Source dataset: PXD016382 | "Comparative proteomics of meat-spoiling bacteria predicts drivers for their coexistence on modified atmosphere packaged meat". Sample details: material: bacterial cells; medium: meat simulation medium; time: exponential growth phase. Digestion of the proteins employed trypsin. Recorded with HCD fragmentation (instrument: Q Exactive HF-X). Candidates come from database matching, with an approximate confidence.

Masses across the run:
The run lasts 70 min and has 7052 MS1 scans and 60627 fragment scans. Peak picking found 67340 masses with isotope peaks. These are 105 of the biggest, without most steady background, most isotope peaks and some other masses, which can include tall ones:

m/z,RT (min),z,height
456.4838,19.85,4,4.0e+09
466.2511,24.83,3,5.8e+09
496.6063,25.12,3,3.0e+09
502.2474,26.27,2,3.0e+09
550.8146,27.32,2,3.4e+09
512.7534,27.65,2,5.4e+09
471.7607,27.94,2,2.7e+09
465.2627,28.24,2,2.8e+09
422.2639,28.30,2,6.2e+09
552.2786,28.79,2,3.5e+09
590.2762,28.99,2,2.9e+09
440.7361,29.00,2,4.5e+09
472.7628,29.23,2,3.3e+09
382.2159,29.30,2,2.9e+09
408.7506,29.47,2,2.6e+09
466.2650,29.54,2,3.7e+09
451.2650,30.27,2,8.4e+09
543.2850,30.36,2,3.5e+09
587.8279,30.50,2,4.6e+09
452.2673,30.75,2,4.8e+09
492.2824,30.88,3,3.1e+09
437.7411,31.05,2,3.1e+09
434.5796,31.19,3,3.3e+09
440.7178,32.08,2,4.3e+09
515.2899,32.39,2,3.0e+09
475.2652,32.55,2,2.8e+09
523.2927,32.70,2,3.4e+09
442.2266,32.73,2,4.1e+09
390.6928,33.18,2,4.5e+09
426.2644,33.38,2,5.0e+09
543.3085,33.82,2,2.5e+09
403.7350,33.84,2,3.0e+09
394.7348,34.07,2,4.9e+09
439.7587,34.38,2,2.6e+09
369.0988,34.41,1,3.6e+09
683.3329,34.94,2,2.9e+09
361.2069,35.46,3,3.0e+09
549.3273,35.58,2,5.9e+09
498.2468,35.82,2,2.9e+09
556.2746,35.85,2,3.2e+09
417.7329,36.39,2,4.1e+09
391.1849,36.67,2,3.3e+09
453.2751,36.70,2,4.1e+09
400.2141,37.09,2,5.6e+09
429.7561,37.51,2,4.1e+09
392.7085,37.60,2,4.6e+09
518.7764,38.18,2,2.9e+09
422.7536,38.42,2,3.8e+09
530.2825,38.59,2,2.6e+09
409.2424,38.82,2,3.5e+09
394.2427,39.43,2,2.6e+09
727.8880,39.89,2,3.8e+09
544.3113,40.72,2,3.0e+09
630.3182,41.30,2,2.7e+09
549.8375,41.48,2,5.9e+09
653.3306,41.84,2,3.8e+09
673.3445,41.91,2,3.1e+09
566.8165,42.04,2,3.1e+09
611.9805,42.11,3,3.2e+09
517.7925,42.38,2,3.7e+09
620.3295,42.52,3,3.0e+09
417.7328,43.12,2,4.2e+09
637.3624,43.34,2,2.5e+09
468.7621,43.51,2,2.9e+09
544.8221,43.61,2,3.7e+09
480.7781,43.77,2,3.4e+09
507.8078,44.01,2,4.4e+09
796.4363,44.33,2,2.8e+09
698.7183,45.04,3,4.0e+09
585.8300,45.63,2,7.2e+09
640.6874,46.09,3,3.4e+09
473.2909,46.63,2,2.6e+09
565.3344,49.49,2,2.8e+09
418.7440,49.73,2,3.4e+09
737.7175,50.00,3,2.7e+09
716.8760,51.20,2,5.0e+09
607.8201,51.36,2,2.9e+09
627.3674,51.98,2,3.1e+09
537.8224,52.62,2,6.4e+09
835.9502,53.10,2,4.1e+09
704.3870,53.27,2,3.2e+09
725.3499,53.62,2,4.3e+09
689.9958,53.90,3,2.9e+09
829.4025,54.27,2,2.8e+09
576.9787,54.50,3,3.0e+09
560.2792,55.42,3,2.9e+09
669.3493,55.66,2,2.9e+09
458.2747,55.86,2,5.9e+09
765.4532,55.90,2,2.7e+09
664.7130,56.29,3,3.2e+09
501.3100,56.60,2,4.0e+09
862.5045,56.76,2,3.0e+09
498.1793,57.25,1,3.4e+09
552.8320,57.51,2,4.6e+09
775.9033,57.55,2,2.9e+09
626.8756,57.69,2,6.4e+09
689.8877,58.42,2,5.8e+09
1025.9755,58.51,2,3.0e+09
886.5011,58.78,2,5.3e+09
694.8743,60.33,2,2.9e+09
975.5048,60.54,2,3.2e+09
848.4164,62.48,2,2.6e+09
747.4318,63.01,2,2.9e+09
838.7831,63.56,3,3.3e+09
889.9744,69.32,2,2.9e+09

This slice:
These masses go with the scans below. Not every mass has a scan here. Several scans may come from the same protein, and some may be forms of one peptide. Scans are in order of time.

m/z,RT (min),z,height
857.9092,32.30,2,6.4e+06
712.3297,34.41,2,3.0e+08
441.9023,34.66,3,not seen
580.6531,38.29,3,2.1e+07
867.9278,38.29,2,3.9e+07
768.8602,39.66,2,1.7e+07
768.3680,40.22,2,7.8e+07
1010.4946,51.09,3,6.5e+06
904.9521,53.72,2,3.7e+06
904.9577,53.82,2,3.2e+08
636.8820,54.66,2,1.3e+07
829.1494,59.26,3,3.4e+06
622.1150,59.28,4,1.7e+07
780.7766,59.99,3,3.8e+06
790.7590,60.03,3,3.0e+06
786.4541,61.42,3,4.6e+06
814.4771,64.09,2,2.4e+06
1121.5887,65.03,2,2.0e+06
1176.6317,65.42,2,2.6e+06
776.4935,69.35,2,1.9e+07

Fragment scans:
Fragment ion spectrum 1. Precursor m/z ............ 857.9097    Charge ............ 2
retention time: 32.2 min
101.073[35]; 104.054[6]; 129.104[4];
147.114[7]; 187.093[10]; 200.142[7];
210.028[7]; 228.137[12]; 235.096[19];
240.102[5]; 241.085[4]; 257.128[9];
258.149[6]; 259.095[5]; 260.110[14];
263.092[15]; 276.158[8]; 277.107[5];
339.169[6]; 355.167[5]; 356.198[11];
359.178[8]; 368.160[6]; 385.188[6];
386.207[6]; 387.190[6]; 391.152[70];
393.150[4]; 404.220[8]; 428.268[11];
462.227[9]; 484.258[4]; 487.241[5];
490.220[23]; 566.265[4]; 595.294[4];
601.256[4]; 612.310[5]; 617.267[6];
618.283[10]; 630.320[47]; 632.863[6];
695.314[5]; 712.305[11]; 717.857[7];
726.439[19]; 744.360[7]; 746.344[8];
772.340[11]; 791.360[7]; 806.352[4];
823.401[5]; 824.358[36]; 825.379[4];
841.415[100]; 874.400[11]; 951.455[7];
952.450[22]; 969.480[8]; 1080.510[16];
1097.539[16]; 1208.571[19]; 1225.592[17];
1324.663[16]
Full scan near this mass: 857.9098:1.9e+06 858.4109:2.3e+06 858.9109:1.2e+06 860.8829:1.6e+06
Top candidate: MMQVQQQPNPEQEK
Confidence: 99%
From: UPF0342 protein KIJ07_06480 (KIJ07_06480, A0ABS7V3S1)
Fragment ions:
147.114 → y1 +K
276.158 → y2 +E
404.220 → y3 +Q
630.320 → y5 +PE
744.360 → y6 +N
841.415 → y7 +P
969.480 → y8 +Q
1097.539 → y9 +Q
1225.592 → y10 +Q
1324.663 → y11 +V
263.092 → b2 +MM
391.152 → b3 +Q
490.220 → b4 +V
618.283 → b5 +Q
746.344 → b6 +Q
874.400 → b7 +Q
129.104 → y1-H2O
258.149 → y2-H2O
386.207 → y3-H2O
387.190 → y3-NH3
612.310 → y5-H2O
823.401 → y7-H2O
951.455 → y8-H2O
952.450 → y8-NH3
1080.510 → y9-NH3
1208.571 → y10-NH3
717.857 → y12-H2O²⁺
601.256 → b5-NH3
235.096 → a2
462.227 → a4
200.142 → int(QV-CO)
228.137 → int(QV)
257.128 → int(QQ)
260.110 → int(MQ)
355.167 → int(PEQ)
356.198 → int(QVQ)
359.178 → int(MQV)
385.188 → int(QQQ)
484.258 → int(QVQQ)
487.241 → int(MQVQ)
566.265 → int(PNPEQ)
101.073 → imm(Q)
104.054 → imm(M)

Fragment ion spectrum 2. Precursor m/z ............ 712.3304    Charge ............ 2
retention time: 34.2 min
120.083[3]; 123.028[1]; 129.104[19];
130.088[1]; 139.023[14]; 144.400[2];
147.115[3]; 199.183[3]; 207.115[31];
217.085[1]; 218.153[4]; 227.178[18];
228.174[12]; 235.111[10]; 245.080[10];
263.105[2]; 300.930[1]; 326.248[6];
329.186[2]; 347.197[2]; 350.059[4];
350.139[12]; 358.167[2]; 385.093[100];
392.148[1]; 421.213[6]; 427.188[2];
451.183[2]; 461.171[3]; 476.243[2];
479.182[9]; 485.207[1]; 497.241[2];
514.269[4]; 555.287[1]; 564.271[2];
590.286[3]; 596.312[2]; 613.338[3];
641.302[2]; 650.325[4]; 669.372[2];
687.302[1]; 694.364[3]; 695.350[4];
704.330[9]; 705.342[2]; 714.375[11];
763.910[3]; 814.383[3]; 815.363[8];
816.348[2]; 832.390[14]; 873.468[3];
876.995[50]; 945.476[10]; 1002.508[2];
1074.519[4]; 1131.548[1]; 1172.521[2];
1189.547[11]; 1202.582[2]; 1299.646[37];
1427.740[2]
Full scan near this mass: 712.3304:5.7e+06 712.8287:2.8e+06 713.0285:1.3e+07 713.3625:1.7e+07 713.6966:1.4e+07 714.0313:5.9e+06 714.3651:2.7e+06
Top candidate: SFDEIQNNEEAK
Confidence: 99%
From: UPF0342 protein KIJ07_06480 (KIJ07_06480, A0ABS7V3S1)
Fragment ions:
147.115 → y1 +K
218.153 → y2 +A
347.197 → y3 +E
476.243 → y4 +E
590.286 → y5 +N
704.330 → y6 +N
832.390 → y7 +Q
945.476 → y8 +I
1074.519 → y9 +E
1189.547 → y10 +D
235.111 → b2 +SF
350.139 → b3 +D
479.182 → b4 +E
129.104 → y1-H2O
130.088 → y1-NH3
329.186 → y3-H2O
687.302 → y6-NH3
814.383 → y7-H2O
815.363 → y7-NH3
1172.521 → y10-NH3
461.171 → b4-H2O
207.115 → a2
358.167 → int(DEI)
392.148 → int(FDE)
120.083 → imm(F)

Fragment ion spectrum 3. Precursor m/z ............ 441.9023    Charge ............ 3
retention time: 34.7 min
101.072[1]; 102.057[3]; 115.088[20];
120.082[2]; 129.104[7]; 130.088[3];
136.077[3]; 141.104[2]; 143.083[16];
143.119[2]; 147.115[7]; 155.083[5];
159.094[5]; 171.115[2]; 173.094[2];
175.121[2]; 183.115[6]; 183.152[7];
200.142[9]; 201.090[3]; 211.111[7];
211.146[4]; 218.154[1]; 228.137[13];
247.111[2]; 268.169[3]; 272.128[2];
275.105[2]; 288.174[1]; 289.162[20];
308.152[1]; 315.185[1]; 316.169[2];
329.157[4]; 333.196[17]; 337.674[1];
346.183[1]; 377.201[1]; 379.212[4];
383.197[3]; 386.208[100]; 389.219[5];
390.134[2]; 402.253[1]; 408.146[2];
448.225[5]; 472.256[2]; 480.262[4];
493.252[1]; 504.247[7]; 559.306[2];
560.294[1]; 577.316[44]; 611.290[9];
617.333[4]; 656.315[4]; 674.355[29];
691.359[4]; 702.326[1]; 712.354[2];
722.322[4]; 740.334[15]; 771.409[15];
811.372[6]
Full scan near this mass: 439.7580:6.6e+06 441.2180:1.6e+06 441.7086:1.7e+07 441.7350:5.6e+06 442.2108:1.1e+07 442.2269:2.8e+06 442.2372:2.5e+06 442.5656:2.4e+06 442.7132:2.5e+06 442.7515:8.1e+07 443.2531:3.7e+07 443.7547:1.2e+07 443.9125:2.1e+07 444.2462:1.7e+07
Top candidate: not identified

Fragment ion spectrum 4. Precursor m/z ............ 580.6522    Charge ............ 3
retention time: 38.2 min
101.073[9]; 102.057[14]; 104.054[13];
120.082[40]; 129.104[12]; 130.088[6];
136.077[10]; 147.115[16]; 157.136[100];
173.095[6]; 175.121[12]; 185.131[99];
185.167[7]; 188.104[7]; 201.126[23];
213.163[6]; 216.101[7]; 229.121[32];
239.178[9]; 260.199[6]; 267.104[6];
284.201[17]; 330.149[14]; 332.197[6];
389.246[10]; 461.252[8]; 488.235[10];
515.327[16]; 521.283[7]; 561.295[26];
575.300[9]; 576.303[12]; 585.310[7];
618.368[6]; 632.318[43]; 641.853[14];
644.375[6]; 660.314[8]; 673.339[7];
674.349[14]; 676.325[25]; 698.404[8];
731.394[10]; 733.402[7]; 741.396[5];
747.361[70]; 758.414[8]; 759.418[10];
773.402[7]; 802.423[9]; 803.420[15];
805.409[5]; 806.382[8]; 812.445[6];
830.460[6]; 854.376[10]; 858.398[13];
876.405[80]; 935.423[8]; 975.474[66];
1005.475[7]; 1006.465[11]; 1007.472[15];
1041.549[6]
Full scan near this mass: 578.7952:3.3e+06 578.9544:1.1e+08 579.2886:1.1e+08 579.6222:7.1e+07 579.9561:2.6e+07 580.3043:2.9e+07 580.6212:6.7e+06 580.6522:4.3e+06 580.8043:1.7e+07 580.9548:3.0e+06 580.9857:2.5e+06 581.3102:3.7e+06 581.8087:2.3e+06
Top candidate: none found

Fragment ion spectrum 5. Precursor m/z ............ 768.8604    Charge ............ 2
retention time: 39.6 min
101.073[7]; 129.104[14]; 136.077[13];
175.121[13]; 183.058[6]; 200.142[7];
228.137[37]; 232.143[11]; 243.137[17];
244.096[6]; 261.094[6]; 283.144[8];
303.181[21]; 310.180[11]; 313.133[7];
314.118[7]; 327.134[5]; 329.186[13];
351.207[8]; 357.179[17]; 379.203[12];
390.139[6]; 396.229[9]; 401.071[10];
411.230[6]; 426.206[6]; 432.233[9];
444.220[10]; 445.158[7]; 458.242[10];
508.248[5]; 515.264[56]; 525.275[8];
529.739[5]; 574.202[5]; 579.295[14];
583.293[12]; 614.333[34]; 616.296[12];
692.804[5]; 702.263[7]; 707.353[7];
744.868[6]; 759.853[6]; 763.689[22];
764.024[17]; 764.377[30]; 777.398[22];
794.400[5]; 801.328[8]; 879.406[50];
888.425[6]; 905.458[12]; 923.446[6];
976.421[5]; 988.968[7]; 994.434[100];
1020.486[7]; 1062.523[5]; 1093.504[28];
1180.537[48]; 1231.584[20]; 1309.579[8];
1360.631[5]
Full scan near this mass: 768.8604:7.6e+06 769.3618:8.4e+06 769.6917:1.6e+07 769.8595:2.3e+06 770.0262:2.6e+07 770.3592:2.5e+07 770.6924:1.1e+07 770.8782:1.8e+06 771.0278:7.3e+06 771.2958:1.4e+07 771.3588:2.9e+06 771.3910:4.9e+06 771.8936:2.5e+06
Top candidate: GGLESVDN(+0.98)GQFEGAR
Confidence: 99%
From: Amino acid ABC transporter permease (KIJ07_01275, A0ABS7V125)
Fragment ions:
175.121 → y1 +R
303.181 → y3 +GA
579.295 → y5 +FE
707.353 → y6 +Q
764.377 → y7 +G
879.406 → y8 +N(+0.98)
994.434 → y9 +D
1093.504 → y10 +V
1180.537 → y11 +S
1309.579 → y12 +E
228.137 → b3 +GGL
357.179 → b4 +E
976.421 → y9-H2O
426.206 → b5-H2O
525.275 → b6-H2O
200.142 → a3
329.186 → a4
759.853 → p-H2O²⁺
243.137 → int(LE)
101.073 → imm(Q)

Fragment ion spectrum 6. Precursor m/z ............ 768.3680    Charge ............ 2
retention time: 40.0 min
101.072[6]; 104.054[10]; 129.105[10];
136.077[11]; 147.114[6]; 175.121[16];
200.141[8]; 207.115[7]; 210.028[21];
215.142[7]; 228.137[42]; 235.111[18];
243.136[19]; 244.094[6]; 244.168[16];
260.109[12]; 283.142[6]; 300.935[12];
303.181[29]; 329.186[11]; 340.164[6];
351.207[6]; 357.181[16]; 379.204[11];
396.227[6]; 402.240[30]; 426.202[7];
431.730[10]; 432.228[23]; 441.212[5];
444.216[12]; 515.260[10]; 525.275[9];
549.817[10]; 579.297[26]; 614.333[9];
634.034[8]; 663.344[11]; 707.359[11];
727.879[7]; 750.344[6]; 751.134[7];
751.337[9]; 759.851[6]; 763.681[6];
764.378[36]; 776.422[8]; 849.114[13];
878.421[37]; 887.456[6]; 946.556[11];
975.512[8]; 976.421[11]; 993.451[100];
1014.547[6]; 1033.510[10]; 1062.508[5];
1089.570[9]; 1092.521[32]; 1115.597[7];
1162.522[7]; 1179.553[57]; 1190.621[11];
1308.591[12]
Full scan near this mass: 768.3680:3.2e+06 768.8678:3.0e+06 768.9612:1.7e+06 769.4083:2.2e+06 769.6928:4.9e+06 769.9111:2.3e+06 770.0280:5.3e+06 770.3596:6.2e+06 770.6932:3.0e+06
Relative to scan 5, the neutral mass is about 0.98 Da lighter. Recurring here: that scan's b3, b4, y1, y3, y5, y6 and y7. Shifted by that mass: that scan's y8 to 878.421, y9 to 993.451, y10 to 1092.521, y11 to 1179.553, y12 to 1308.591.
Top candidate: GGLESVDNGQFEGAR
Confidence: 99%
From: Amino acid ABC transporter permease (KIJ07_01275, A0ABS7V125)
Fragment ions:
175.121 → y1 +R
303.181 → y3 +GA
432.228 → y4 +E
579.297 → y5 +F
707.359 → y6 +Q
764.378 → y7 +G
878.421 → y8 +N
993.451 → y9 +D
1092.521 → y10 +V
1179.553 → y11 +S
1308.591 → y12 +E
228.137 → b3 +GGL
357.181 → b4 +E
444.216 → b5 +S
976.421 → y9-NH3
1162.522 → y11-NH3
426.202 → b5-H2O
525.275 → b6-H2O
200.141 → a3
329.186 → a4
759.851 → p-NH3²⁺
215.142 → int(LE-CO)
243.136 → int(LE)
101.072 → imm(Q)

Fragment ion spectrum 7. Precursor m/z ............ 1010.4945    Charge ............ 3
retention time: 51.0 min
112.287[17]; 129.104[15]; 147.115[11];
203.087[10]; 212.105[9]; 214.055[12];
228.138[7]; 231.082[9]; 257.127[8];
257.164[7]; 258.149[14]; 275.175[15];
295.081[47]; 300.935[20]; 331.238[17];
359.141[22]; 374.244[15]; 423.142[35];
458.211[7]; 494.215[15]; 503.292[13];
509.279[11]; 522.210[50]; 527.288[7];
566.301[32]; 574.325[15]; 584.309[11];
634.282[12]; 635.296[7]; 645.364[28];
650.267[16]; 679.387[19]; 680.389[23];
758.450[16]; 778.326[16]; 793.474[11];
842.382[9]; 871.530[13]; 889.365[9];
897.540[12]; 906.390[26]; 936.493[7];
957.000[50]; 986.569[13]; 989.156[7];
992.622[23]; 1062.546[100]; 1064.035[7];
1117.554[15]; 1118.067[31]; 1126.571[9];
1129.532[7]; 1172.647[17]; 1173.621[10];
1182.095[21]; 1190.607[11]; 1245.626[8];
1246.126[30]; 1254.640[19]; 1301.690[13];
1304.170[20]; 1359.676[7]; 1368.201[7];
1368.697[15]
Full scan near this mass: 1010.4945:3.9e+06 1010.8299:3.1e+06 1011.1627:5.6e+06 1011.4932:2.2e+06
Top candidate: M(+15.99)M(+15.99)QVQQQPNPEQEKEWDIIAAEVQK
Confidence: 99%
From: UPF0342 protein KIJ07_06480 (KIJ07_06480, A0ABS7V3S1)
Fragment ions:
147.115 → y1 +K
275.175 → y2 +Q
374.244 → y3 +V
503.292 → y4 +E
574.325 → y5 +A
645.364 → y6 +A
758.450 → y7 +I
871.530 → y8 +I
986.569 → y9 +D
1172.647 → y10 +W
1301.690 → y11 +E
957.000 → y16²⁺
1062.546 → y18²⁺ +PN
1126.571 → y19²⁺ +Q
1190.607 → y20²⁺ +Q
1254.640 → y21²⁺ +Q
1304.170 → y22²⁺ +V
1368.201 → y23²⁺ +Q
295.081 → b2 +M(+15.99)M(+15.99)
423.142 → b3 +Q
522.210 → b4 +V
650.267 → b5 +Q
778.326 → b6 +Q
906.390 → b7 +Q
129.104 → y1-H2O
257.164 → y2-H2O
258.149 → y2-NH3
1118.067 → y19-NH3²⁺
1182.095 → y20-NH3²⁺
1245.626 → y21-H2O²⁺
1246.126 → y21-NH3²⁺
1359.676 → y23-NH3²⁺
231.082 → b2-CH4SO
359.141 → b3-CH4SO
458.211 → b4-CH4SO
889.365 → b7-NH3
494.215 → a4
989.156 → p-CH4SO³⁺
212.105 → int(PN)
228.138 → int(QV)
257.127 → int(QQ)
1368.697 → y23²⁺ isotope

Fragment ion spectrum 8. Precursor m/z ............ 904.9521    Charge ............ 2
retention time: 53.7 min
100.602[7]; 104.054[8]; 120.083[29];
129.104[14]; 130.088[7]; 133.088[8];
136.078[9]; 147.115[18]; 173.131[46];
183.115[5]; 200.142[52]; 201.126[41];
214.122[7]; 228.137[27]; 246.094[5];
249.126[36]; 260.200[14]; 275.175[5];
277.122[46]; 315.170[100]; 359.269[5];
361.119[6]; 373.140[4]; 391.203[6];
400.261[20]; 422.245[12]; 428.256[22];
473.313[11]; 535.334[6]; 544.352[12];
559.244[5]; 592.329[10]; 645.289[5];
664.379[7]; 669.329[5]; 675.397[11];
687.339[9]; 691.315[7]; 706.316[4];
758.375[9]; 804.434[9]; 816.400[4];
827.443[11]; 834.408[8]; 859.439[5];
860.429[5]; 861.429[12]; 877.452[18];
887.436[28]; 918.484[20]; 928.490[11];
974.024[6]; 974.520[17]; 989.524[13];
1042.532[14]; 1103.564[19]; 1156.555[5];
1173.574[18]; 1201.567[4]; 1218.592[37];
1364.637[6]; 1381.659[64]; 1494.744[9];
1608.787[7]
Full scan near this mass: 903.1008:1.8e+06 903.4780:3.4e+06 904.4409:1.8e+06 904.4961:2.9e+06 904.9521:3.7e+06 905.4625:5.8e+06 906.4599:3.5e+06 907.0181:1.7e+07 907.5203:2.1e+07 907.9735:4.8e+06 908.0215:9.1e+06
Top candidate: TVNIYDNANEMANVLK
Confidence: 90%
From: UPF0342 protein KIJ07_06480 (KIJ07_06480, A0ABS7V3S1)
Fragment ions:
147.115 → y1 +K
260.200 → y2 +L
359.269 → y3 +V
473.313 → y4 +N
544.352 → y5 +A
675.397 → y6 +M
804.434 → y7 +E
918.484 → y8 +N
989.524 → y9 +A
1103.564 → y10 +N
1218.592 → y11 +D
1381.659 → y12 +Y
1494.744 → y13 +I
1608.787 → y14 +N
201.126 → b2 +TV
315.170 → b3 +N
428.256 → b4 +I
129.104 → y1-H2O
130.088 → y1-NH3
1201.567 → y11-NH3
1364.637 → y12-NH3
183.115 → b2-H2O
173.131 → a2
400.261 → a4
200.142 → int(NI-CO)
214.122 → int(VN)
228.137 → int(NI)
391.203 → int(NIY)
104.054 → imm(M)
136.078 → imm(Y)

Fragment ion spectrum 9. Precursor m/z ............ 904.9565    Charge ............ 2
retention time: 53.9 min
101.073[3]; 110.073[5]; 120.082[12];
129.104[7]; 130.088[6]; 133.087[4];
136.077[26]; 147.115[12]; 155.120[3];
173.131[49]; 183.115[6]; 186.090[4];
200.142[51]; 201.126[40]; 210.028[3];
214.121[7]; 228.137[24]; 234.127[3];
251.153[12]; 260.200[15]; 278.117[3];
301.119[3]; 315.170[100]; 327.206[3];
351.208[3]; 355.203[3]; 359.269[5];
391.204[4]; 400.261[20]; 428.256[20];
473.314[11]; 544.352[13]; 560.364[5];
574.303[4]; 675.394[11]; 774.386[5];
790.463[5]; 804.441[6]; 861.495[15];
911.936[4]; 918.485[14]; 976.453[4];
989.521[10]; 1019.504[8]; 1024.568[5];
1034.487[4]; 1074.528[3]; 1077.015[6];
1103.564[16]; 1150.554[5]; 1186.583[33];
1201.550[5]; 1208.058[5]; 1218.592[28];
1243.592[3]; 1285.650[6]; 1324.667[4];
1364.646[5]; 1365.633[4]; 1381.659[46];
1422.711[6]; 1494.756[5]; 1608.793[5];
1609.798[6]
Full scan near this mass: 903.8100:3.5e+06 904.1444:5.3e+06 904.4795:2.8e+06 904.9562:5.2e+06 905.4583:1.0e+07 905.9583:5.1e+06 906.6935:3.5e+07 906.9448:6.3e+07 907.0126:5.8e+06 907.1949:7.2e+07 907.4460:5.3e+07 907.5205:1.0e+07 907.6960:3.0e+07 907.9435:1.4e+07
Same precursor as scan 8 and at about the same time. The peaks in common include scan 8's y7, y8, y9, y10, y11, y12, y13 and y14.
Top candidate: TVNIYDNANEMANVLK
Confidence: 99%
From: UPF0342 protein KIJ07_06480 (KIJ07_06480, A0ABS7V3S1)
Fragment ions:
147.115 → y1 +K
260.200 → y2 +L
359.269 → y3 +V
473.314 → y4 +N
544.352 → y5 +A
675.394 → y6 +M
804.441 → y7 +E
918.485 → y8 +N
989.521 → y9 +A
1103.564 → y10 +N
1218.592 → y11 +D
1381.659 → y12 +Y
1494.756 → y13 +I
1608.793 → y14 +N
201.126 → b2 +TV
315.170 → b3 +N
428.256 → b4 +I
129.104 → y1-H2O
130.088 → y1-NH3
183.115 → b2-H2O
173.131 → a2
400.261 → a4
186.090 → int(NA)
200.142 → int(NI-CO)
214.121 → int(VN)
228.137 → int(NI)
301.119 → int(DNA)
327.206 → int(VNI)
391.204 → int(NIY)
136.077 → imm(Y)
1609.798 → y14 isotope

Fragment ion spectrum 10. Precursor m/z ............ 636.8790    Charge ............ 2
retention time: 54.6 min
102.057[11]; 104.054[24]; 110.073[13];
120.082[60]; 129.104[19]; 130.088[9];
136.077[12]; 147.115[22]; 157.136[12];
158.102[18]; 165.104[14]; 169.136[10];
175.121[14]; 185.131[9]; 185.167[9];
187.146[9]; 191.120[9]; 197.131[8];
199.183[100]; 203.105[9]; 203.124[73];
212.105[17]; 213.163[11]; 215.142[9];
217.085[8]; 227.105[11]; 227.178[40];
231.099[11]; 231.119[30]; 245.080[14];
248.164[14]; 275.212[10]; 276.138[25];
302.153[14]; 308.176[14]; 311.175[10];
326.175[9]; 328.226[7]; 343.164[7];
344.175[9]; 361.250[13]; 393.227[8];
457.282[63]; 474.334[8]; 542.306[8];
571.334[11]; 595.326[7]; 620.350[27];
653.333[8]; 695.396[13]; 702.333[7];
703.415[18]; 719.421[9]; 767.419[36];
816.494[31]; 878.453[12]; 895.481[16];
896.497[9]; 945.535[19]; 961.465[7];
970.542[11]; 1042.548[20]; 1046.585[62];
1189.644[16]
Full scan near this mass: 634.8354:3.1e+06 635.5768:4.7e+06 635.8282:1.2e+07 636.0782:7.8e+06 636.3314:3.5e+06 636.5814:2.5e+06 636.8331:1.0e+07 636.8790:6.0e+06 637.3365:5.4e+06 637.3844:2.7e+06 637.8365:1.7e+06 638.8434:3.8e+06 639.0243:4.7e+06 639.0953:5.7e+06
Top candidate: LLTELNDIITK
Confidence: 99%
From: UPF0342 protein KIJ07_06480 (KIJ07_06480, A0ABS7V3S1)
Fragment ions:
147.115 → y1 +K
248.164 → y2 +T
361.250 → y3 +I
474.334 → y4 +I
816.494 → y7 +LND
945.535 → y8 +E
1046.585 → y9 +T
227.178 → b2 +LL
328.226 → b3 +T
129.104 → y1-H2O
130.088 → y1-NH3
571.334 → y10-H2O²⁺
895.481 → b8-NH3
199.183 → a2
343.164 → int(LND)
102.057 → imm(E)

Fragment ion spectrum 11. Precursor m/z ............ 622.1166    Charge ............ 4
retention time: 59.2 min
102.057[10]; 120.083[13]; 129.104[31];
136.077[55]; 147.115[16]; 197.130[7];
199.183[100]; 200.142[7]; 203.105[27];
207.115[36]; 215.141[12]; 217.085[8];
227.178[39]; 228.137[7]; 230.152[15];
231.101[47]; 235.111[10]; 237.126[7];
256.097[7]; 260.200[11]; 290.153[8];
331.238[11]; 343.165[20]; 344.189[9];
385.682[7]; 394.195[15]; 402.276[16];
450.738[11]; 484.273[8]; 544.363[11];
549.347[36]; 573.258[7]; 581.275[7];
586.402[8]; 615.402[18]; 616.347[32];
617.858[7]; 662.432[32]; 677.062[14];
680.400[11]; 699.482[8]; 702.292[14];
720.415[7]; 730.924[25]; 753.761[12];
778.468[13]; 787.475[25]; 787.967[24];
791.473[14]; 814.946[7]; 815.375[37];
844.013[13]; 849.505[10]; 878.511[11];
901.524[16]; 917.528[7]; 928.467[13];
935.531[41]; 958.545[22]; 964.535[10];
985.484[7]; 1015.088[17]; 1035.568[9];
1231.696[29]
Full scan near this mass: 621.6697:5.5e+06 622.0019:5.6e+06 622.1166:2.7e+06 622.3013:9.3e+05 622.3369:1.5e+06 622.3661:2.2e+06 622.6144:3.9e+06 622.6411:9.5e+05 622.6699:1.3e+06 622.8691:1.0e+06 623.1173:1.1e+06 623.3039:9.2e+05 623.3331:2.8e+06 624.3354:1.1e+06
Top candidate: LLTELNDIITKPVADAYAQLRK
Confidence: 99%
From: UPF0342 protein KIJ07_06480 (KIJ07_06480, A0ABS7V3S1)
Fragment ions:
147.115 → y1 +K
544.363 → y4 +QLR
615.402 → y5 +A
778.468 → y6 +Y
849.505 → y7 +A
964.535 → y8 +D
1035.568 → y9 +A
1231.696 → y11 +PV
616.347 → y11²⁺
680.400 → y12²⁺ +K
730.924 → y13²⁺ +T
787.475 → y14²⁺ +I
844.013 → y15²⁺ +I
901.524 → y16²⁺ +D
958.545 → y17²⁺ +N
1015.088 → y18²⁺ +L
677.062 → y18³⁺
753.761 → y20³⁺ +TE
227.178 → b2 +LL
129.104 → y1-H2O
200.142 → y3-NH3²⁺
199.183 → a2
617.858 → p-NH3⁴⁺
197.130 → int(PV)
203.105 → int(TE-CO)
215.141 → int(LT)
228.137 → int(LN)
230.152 → int(TK)
231.101 → int(TE)
343.165 → int(LND)
344.189 → int(LTE)
102.057 → imm(E)
136.077 → imm(Y)
Another precursor seems to contribute: AYTNHDLLGSELFAALK [z=3] - b2 235.111, y2 260.200, y3 331.238, y4 402.276, y5 549.347, y6 662.432, b6 702.292, y7 791.473, b7 815.375, y8 878.511, b8 928.467, y9 935.531, b9 985.484

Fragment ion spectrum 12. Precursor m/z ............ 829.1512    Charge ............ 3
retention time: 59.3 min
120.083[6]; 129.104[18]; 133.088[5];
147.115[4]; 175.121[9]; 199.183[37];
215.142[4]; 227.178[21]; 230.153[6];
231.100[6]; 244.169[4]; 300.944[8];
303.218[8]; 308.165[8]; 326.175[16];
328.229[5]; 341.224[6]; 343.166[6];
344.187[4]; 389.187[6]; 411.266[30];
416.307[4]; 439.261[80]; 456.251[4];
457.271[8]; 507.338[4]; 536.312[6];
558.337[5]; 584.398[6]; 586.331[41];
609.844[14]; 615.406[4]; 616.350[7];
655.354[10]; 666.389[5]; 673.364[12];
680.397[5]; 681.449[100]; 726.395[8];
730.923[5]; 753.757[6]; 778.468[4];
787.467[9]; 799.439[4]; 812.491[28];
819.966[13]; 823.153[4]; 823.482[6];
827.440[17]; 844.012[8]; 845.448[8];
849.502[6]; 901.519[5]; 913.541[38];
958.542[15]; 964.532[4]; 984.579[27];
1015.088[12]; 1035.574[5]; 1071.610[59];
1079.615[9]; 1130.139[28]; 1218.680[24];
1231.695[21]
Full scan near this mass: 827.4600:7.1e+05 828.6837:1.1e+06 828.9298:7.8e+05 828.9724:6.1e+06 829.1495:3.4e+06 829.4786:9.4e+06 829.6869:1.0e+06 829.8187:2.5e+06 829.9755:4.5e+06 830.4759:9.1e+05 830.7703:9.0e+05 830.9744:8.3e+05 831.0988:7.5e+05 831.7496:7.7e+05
The same neutral mass as scan 11, in a different charge state and at about the same time. Shared peaks include that scan's y12²⁺, y13²⁺, y14²⁺, y15²⁺, y16²⁺, y17²⁺, y18²⁺ and y20³⁺.
Top candidate: LLTELNDIITKPVADAYAQLRK
Confidence: 99%
From: UPF0342 protein KIJ07_06480 (KIJ07_06480, A0ABS7V3S1)
Fragment ions:
147.115 → y1 +K
303.218 → y2 +R
416.307 → y3 +L
615.406 → y5 +AQ
778.468 → y6 +Y
849.502 → y7 +A
964.532 → y8 +D
1035.574 → y9 +A
1231.695 → y11 +PV
616.350 → y11²⁺
680.397 → y12²⁺ +K
730.923 → y13²⁺ +T
787.467 → y14²⁺ +I
844.012 → y15²⁺ +I
901.519 → y16²⁺ +D
958.542 → y17²⁺ +N
1015.088 → y18²⁺ +L
1079.615 → y19²⁺ +E
1130.139 → y20²⁺ +T
753.757 → y20³⁺
227.178 → b2 +LL
328.229 → b3 +T
457.271 → b4 +E
799.439 → b7 +LND
129.104 → y1-H2O
439.261 → b4-H2O
666.389 → b6-H2O
199.183 → a2
823.153 → p-H2O³⁺
823.482 → p-NH3³⁺
326.175 → int(LTE-H2O)
343.166 → int(LND)
344.187 → int(LTE)
456.251 → int(LNDI)

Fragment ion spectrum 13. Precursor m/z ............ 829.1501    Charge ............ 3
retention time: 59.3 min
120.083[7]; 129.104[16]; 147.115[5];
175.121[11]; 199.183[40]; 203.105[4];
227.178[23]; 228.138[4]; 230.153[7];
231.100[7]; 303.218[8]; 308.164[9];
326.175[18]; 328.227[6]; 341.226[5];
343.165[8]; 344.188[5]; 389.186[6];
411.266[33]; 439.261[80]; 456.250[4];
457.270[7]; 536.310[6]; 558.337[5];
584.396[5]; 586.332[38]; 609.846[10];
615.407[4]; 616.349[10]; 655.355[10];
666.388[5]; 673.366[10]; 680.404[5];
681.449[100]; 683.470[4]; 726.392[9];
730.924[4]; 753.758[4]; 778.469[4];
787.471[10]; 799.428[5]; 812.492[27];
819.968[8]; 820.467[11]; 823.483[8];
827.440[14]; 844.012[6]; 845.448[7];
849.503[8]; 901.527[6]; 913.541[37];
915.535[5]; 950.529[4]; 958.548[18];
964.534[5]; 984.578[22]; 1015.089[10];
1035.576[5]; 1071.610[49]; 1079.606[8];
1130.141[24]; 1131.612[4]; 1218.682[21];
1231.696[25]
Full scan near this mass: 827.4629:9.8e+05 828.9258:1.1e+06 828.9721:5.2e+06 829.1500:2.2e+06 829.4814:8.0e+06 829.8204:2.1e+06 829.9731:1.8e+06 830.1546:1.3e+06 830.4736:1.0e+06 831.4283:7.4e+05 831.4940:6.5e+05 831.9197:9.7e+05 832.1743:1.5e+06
Same precursor as scan 12 and at about the same time. Recurring here: scan 12's y14²⁺, y15²⁺, y16²⁺, y17²⁺, y18²⁺, y19²⁺, y20²⁺ and y20³⁺.
Top candidate: LLTELNDIITKPVADAYAQLRK
Confidence: 99%
From: UPF0342 protein KIJ07_06480 (KIJ07_06480, A0ABS7V3S1)
Fragment ions:
147.115 → y1 +K
303.218 → y2 +R
615.407 → y5 +AQL
778.469 → y6 +Y
849.503 → y7 +A
964.534 → y8 +D
1035.576 → y9 +A
1231.696 → y11 +PV
616.349 → y11²⁺
680.404 → y12²⁺ +K
730.924 → y13²⁺ +T
787.471 → y14²⁺ +I
844.012 → y15²⁺ +I
901.527 → y16²⁺ +D
958.548 → y17²⁺ +N
1015.089 → y18²⁺ +L
1079.606 → y19²⁺ +E
1130.141 → y20²⁺ +T
753.758 → y20³⁺
227.178 → b2 +LL
328.227 → b3 +T
457.270 → b4 +E
799.428 → b7 +LND
129.104 → y1-H2O
439.261 → b4-H2O
666.388 → b6-H2O
199.183 → a2
823.483 → p-NH3³⁺
326.175 → int(LTE-H2O)
343.165 → int(LND)
344.188 → int(LTE)
456.250 → int(LNDI)

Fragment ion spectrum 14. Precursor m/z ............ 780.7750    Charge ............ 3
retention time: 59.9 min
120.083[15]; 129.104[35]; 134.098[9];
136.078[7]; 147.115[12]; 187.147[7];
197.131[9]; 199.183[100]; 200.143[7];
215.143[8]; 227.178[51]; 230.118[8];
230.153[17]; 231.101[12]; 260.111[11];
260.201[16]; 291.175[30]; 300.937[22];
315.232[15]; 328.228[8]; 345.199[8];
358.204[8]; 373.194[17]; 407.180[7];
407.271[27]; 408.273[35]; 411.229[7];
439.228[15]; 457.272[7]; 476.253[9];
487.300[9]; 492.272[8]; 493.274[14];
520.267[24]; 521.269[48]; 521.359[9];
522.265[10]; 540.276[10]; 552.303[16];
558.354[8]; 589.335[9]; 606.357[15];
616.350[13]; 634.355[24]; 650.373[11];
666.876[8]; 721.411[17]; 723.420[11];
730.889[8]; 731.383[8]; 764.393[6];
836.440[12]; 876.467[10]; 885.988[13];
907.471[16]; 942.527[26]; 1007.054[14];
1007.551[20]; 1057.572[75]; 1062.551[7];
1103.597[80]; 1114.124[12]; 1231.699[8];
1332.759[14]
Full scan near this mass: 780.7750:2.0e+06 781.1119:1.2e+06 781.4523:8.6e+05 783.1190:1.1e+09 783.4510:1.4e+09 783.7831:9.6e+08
Relative to scan 13, the neutral mass is about 145.13 Da lighter. Recurring here: scan 13's b2, b3 and b4. Moved by the same mass, divided by the ion's charge: scan 13's y17²⁺ to 885.988 (y16²⁺ here), y18²⁺ to 942.527 (y17²⁺ here), y19²⁺ to 1007.054 (y18²⁺ here), y20²⁺ to 1057.572 (y19²⁺ here).
Top candidate: LLTELN(-17.03)DIITKPVADAYAQLR
Confidence: 70%
From: UPF0342 protein KIJ07_06480 (KIJ07_06480, A0ABS7V3S1), if the peptide is right
Fragment ions:
487.300 → y4
650.373 → y5 +Y
721.411 → y6 +A
836.440 → y7 +D
907.471 → y8 +A
1103.597 → y10 +PV
552.303 → y10²⁺
1231.699 → y11 +K
616.350 → y11²⁺
1332.759 → y12 +T
666.876 → y12²⁺
723.420 → y13²⁺ +I
885.988 → y16²⁺ +N(-17.03)DI
942.527 → y17²⁺ +L
1007.054 → y18²⁺ +E
1057.572 → y19²⁺ +T
1114.124 → y20²⁺ +L
227.178 → b2 +LL
328.228 → b3 +T
457.272 → b4 +E
764.393 → b7-H2O
199.183 → a2
187.147 → int(LT-CO)
197.131 → int(PV)
215.143 → int(LT)
230.153 → int(TK)
231.101 → int(TE)
439.228 → int(LN(-17.03)DI)
136.078 → imm(Y)
1007.551 → y18²⁺ isotope

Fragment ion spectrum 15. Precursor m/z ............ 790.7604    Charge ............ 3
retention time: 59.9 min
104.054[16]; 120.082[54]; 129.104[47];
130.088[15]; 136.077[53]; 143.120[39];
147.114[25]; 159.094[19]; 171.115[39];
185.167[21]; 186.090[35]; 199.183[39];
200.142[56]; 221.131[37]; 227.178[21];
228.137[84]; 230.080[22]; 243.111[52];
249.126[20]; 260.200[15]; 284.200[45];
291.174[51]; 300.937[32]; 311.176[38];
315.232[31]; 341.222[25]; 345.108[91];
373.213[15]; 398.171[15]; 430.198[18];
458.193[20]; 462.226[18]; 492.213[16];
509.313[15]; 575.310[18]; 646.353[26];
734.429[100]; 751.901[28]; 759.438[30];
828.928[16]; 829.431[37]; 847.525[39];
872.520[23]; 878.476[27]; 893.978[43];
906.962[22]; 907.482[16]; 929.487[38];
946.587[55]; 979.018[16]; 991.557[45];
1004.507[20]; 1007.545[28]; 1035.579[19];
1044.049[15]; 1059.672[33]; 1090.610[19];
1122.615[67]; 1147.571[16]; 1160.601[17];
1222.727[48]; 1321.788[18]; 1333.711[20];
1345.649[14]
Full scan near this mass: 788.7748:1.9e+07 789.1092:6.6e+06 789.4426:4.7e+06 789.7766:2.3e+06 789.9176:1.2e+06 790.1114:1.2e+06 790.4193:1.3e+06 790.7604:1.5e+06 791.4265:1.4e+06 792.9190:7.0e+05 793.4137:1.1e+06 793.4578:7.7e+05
Top candidate: ANGLSNMQTMVYIVLPQAYKK with an M+1 precursor
Confidence: 98%
From: Amino acid ABC transporter permease (KIJ07_01275, A0ABS7V125)
Fragment ions:
147.114 → y1 +K
509.313 → y4 +AYK
734.429 → y6 +PQ
847.525 → y7 +L
946.587 → y8 +V
1059.672 → y9 +I
1222.727 → y10 +Y
1321.788 → y11 +V
1007.545 → y17²⁺
186.090 → b2 +AN
243.111 → b3 +G
129.104 → y1-H2O
130.088 → y1-NH3
104.054 → imm(M)
136.077 → imm(Y)

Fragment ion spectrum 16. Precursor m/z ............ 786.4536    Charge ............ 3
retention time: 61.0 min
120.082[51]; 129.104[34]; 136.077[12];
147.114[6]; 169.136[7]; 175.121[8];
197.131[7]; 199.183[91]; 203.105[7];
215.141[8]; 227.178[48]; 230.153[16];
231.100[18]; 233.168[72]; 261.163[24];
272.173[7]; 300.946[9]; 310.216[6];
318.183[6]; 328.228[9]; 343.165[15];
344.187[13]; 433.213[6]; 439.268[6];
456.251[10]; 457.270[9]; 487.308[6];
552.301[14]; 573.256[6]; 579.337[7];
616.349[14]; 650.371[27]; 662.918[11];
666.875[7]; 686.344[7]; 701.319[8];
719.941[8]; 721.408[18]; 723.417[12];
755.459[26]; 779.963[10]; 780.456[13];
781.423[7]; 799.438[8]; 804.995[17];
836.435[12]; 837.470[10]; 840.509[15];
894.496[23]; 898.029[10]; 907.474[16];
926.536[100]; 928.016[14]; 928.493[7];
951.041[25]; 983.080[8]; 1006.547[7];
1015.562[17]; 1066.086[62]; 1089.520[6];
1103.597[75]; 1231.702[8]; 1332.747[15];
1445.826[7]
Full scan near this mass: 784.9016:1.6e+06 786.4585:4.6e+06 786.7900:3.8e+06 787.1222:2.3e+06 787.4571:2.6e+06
Compared with scan 13, the neutral mass is about 128.09 Da lighter. The peaks in common include scan 13's b2, b3, b4 and b7. Shifted by that mass: that scan's y5 to 487.308 (y4 here), y6 to 650.371 (y5 here), y7 to 721.408 (y6 here), y8 to 836.435 (y7 here), y9 to 907.474 (y8 here).
Top candidate: LLTELNDIITKPVADAYAQLR
Confidence: 99%
From: UPF0342 protein KIJ07_06480 (KIJ07_06480, A0ABS7V3S1)
Fragment ions:
175.121 → y1 +R
487.308 → y4 +AQL
650.371 → y5 +Y
721.408 → y6 +A
836.435 → y7 +D
907.474 → y8 +A
1006.547 → y9 +V
1103.597 → y10 +P
552.301 → y10²⁺
1231.702 → y11 +K
616.349 → y11²⁺
1332.747 → y12 +T
666.875 → y12²⁺
1445.826 → y13 +I
723.417 → y13²⁺
779.963 → y14²⁺ +I
837.470 → y15²⁺ +D
894.496 → y16²⁺ +N
951.041 → y17²⁺ +L
1015.562 → y18²⁺ +E
1066.086 → y19²⁺ +T
227.178 → b2 +LL
328.228 → b3 +T
457.270 → b4 +E
799.438 → b7 +LND
310.216 → b3-H2O
781.423 → b7-H2O
199.183 → a2
780.456 → p-H2O³⁺
169.136 → int(PV-CO)
197.131 → int(PV)
203.105 → int(TE-CO)
215.141 → int(LT)
230.153 → int(TK)
231.100 → int(TE)
343.165 → int(LND)
344.187 → int(LTE)
456.251 → int(LNDI)
136.077 → imm(Y)

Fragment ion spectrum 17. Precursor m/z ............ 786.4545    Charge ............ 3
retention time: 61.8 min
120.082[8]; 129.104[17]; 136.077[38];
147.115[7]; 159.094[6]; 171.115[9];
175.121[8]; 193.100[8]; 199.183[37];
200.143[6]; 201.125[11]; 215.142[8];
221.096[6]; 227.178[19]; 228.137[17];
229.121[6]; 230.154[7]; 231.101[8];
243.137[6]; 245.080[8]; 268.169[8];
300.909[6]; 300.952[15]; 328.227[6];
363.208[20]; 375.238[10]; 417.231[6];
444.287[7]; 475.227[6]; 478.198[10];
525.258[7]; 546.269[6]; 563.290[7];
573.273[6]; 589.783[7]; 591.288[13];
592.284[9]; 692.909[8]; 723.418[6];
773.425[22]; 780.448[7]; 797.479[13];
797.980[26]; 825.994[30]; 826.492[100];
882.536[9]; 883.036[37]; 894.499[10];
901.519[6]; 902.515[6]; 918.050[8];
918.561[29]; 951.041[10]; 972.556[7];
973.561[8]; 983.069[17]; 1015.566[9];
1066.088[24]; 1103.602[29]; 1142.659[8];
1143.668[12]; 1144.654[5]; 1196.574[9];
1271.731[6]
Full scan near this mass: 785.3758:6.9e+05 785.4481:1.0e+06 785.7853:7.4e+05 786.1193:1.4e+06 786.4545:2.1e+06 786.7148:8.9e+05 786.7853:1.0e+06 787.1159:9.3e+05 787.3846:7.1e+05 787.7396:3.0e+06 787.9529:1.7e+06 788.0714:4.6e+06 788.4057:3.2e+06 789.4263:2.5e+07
Same precursor as scan 16. Recurring here: that scan's b3, y1, y10, y13²⁺, y16²⁺, y17²⁺, y18²⁺ and y19²⁺.
Top candidate: LLTELNDIITKPVADAYAQLR
Confidence: 90%
From: UPF0342 protein KIJ07_06480 (KIJ07_06480, A0ABS7V3S1)
Fragment ions:
175.121 → y1 +R
1103.602 → y10
723.418 → y13²⁺ +ITK
894.499 → y16²⁺ +NDI
951.041 → y17²⁺ +L
1015.566 → y18²⁺ +E
1066.088 → y19²⁺ +T
227.178 → b2 +LL
328.227 → b3 +T
199.183 → a2
780.448 → p-H2O³⁺
268.169 → int(PVA)
136.077 → imm(Y)
Another precursor seems to contribute: LGGYEAIGPILQGLAKPVSDLSR [z=3] - b2 171.115, b3 228.137, y3 375.238, b6 591.288, y7 773.425, y8 901.519, y9 972.556

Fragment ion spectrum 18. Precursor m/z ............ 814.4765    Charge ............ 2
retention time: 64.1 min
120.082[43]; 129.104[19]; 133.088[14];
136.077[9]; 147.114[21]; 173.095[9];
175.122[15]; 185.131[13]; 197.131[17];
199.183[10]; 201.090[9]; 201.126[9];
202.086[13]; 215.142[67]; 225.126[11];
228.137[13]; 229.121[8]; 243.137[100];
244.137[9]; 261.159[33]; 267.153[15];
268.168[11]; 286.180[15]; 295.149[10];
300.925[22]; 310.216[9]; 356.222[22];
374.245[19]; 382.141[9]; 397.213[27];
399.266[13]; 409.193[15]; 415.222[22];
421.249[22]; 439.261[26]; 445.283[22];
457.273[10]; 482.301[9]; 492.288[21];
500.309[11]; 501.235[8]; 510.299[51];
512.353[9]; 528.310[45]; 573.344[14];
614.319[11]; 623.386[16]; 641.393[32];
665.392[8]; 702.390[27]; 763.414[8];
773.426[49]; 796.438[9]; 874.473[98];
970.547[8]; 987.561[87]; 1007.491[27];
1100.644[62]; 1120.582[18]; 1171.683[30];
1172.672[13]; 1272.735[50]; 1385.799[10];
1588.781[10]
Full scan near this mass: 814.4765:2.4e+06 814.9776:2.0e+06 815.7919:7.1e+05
Top candidate: ELITALLTAEQALNK
Confidence: 99%
From: UPF0342 protein KIJ07_06480 (KIJ07_06480, A0ABS7V3S1)
Fragment ions:
147.114 → y1 +K
261.159 → y2 +N
374.245 → y3 +L
445.283 → y4 +A
573.344 → y5 +Q
702.390 → y6 +E
773.426 → y7 +A
874.473 → y8 +T
987.561 → y9 +L
1100.644 → y10 +L
1171.683 → y11 +A
1272.735 → y12 +T
243.137 → b2 +EL
356.222 → b3 +I
457.273 → b4 +T
528.310 → b5 +A
641.393 → b6 +L
129.104 → y1-H2O
225.126 → b2-H2O
439.261 → b4-H2O
510.299 → b5-H2O
623.386 → b6-H2O
215.142 → a2
173.095 → int(TA)
185.131 → int(AL)
201.090 → int(AE)
228.137 → int(LN)
268.168 → int(ITA-H2O)
286.180 → int(ITA)
399.266 → int(LITA)
415.222 → int(LTAE)

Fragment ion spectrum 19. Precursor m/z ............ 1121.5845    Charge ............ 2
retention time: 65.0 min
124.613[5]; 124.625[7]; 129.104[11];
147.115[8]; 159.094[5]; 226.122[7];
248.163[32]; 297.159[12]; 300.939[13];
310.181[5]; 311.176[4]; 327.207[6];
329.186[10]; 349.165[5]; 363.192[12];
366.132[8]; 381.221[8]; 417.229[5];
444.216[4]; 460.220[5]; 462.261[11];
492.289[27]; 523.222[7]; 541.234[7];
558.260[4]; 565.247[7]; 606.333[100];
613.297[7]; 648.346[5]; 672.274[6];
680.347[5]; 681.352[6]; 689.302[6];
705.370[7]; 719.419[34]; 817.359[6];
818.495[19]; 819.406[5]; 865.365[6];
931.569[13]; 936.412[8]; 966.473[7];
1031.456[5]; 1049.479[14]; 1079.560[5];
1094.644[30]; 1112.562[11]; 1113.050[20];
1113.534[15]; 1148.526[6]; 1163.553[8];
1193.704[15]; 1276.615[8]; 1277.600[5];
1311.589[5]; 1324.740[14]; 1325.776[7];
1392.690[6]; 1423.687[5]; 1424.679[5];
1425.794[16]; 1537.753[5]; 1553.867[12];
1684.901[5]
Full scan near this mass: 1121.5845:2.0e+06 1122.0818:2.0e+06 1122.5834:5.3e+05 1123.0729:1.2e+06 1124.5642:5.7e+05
Top candidate: AN(+0.98)GLSNMQTMVYIVLPQAYK
Confidence: 95%
From: Amino acid ABC transporter permease (KIJ07_01275, A0ABS7V125)
Fragment ions:
147.115 → y1 +K
310.181 → y2 +Y
381.221 → y3 +A
606.333 → y5 +PQ
719.419 → y6 +L
818.495 → y7 +V
931.569 → y8 +I
1094.644 → y9 +Y
1193.704 → y10 +V
1324.740 → y11 +M
1425.794 → y12 +T
1553.867 → y13 +Q
1684.901 → y14 +M
444.216 → b5
558.260 → b6 +N
689.302 → b7 +M
817.359 → b8 +Q
1148.526 → b11 +TMV
1311.589 → b12 +Y
1424.679 → b13 +I
129.104 → y1-H2O
541.234 → b6-NH3
672.274 → b7-NH3
1031.456 → b10-H2O
1112.562 → p-H2O²⁺
226.122 → int(PQ)
297.159 → int(PQA)

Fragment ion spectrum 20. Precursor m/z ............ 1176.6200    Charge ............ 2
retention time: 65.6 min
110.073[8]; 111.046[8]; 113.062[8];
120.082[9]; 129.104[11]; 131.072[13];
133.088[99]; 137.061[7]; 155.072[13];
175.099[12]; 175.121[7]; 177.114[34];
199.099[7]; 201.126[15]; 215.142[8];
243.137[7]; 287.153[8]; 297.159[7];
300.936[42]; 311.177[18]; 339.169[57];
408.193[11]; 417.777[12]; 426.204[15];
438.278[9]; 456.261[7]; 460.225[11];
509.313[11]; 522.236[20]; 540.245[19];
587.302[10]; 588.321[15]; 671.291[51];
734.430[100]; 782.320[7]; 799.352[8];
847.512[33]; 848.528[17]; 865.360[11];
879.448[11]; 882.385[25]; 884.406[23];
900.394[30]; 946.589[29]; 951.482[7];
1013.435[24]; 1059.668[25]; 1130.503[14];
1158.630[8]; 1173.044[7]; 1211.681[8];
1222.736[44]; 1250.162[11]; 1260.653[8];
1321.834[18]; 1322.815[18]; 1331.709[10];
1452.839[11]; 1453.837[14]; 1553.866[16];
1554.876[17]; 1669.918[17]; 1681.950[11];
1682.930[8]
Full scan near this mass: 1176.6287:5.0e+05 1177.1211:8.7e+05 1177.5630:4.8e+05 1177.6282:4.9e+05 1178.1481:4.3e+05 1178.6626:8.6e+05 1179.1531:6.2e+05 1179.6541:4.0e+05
Top candidate: AN(-17.03)GLSNMQTMVYIVLPQAYKK
Confidence: 70%
From: Amino acid ABC transporter permease (KIJ07_01275, A0ABS7V125), if the peptide is right
Fragment ions:
438.278 → y3 +YKK
509.313 → y4 +A
734.430 → y6 +PQ
847.512 → y7 +L
946.589 → y8 +V
1059.668 → y9 +I
1222.736 → y10 +Y
1452.839 → y12 +MV
1553.866 → y13 +T
1681.950 → y14 +Q
339.169 → b4
426.204 → b5 +S
540.245 → b6 +N
671.291 → b7 +M
799.352 → b8 +Q
900.394 → b9 +T
1130.503 → b11 +MV
129.104 → y1-H2O
408.193 → b5-H2O
522.236 → b6-H2O
782.320 → b8-NH3
882.385 → b9-H2O
1013.435 → b10-H2O
311.177 → a4
201.126 → int(LS)
297.159 → int(PQA)
460.225 → int(QTMV)
588.321 → int(PQAYK)
1453.837 → y12 isotope
1554.876 → y13 isotope

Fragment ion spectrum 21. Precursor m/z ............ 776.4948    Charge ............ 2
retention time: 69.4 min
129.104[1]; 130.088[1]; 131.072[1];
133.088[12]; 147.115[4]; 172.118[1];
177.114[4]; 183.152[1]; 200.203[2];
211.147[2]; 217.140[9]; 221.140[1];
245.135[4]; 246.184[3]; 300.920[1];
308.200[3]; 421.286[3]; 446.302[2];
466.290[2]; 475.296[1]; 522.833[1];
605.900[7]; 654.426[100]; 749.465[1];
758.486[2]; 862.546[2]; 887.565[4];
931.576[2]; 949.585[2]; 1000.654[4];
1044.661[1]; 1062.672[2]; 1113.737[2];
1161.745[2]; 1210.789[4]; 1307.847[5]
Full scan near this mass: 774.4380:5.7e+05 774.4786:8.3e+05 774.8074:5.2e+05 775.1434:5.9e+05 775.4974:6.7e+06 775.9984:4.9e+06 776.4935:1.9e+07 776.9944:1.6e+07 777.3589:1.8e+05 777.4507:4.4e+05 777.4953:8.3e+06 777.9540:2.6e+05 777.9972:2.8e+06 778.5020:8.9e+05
Top candidate: MIPPIISQLISLVK
Confidence: 99%
From: Amino acid ABC transporter permease (KIJ07_01275, A0ABS7V125)
Fragment ions:
147.115 → y1 +K
246.184 → y2 +V
446.302 → y4 +SL
887.565 → y8
1000.654 → y9 +I
1113.737 → y10 +I
1210.789 → y11 +P
605.900 → y11²⁺
1307.847 → y12 +P
654.426 → y12²⁺
245.135 → b2 +MI
129.104 → y1-H2O
130.088 → y1-NH3
217.140 → a2
183.152 → int(IP-CO)
211.147 → int(IP)
308.200 → int(IPP)
421.286 → int(IPPI)

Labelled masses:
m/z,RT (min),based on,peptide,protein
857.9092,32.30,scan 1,MMQVQQQPNPEQEK,UPF0342 protein KIJ07_06480 (A0ABS7V3S1)
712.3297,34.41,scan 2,SFDEIQNNEEAK,UPF0342 protein KIJ07_06480 (A0ABS7V3S1)
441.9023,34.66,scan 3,unlabelled,-
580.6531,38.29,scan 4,unlabelled,-
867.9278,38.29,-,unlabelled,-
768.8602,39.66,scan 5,GGLESVDN(+0.98)GQFEGAR,Amino acid ABC transporter permease (A0ABS7V125)
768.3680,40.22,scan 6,GGLESVDNGQFEGAR,Amino acid ABC transporter permease (A0ABS7V125)
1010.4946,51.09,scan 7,M(+15.99)M(+15.99)QVQQQPNPEQEKEWDIIAAEVQK,UPF0342 protein KIJ07_06480 (A0ABS7V3S1)
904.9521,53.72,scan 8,TVNIYDNANEMANVLK,UPF0342 protein KIJ07_06480 (A0ABS7V3S1)
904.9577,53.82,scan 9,TVNIYDNANEMANVLK,UPF0342 protein KIJ07_06480 (A0ABS7V3S1)
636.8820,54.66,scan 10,LLTELNDIITK,UPF0342 protein KIJ07_06480 (A0ABS7V3S1)
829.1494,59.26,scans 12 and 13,LLTELNDIITKPVADAYAQLRK,UPF0342 protein KIJ07_06480 (A0ABS7V3S1)
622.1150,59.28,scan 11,LLTELNDIITKPVADAYAQLRK,UPF0342 protein KIJ07_06480 (A0ABS7V3S1)
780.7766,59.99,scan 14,LLTELN(-17.03)DIITKPVADAYAQLR (uncertain),"UPF0342 protein KIJ07_06480 (A0ABS7V3S1), if the peptide is right"
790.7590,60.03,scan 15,ANGLSNMQTMVYIVLPQAYKK with an M+1 precursor,Amino acid ABC transporter permease (A0ABS7V125)
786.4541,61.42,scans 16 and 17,LLTELNDIITKPVADAYAQLR,UPF0342 protein KIJ07_06480 (A0ABS7V3S1)
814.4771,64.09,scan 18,ELITALLTAEQALNK,UPF0342 protein KIJ07_06480 (A0ABS7V3S1)
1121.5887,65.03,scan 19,AN(+0.98)GLSNMQTMVYIVLPQAYK,Amino acid ABC transporter permease (A0ABS7V125)
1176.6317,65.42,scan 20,AN(-17.03)GLSNMQTMVYIVLPQAYKK (uncertain),"Amino acid ABC transporter permease (A0ABS7V125), if the peptide is right"
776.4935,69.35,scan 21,MIPPIISQLISLVK,Amino acid ABC transporter permease (A0ABS7V125)

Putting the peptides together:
- Scans 1, 2, 7, 8, 9, 10, 11, 12, 13, 16, 17 and 18: 8 peptides of UPF0342 protein KIJ07_06480 (KIJ07_06480, A0ABS7V3S1). These scans cover residues 2-17, 28-39, 55-79 and 81-117 of its 117 residues. Scan 14 may belong here too.
- Scans 5, 6, 15, 19 and 21: 4 peptides of Amino acid ABC transporter permease (KIJ07_01275, A0ABS7V125). These scans cover residues 112-161 of its 219 residues. Scan 20 may belong here too.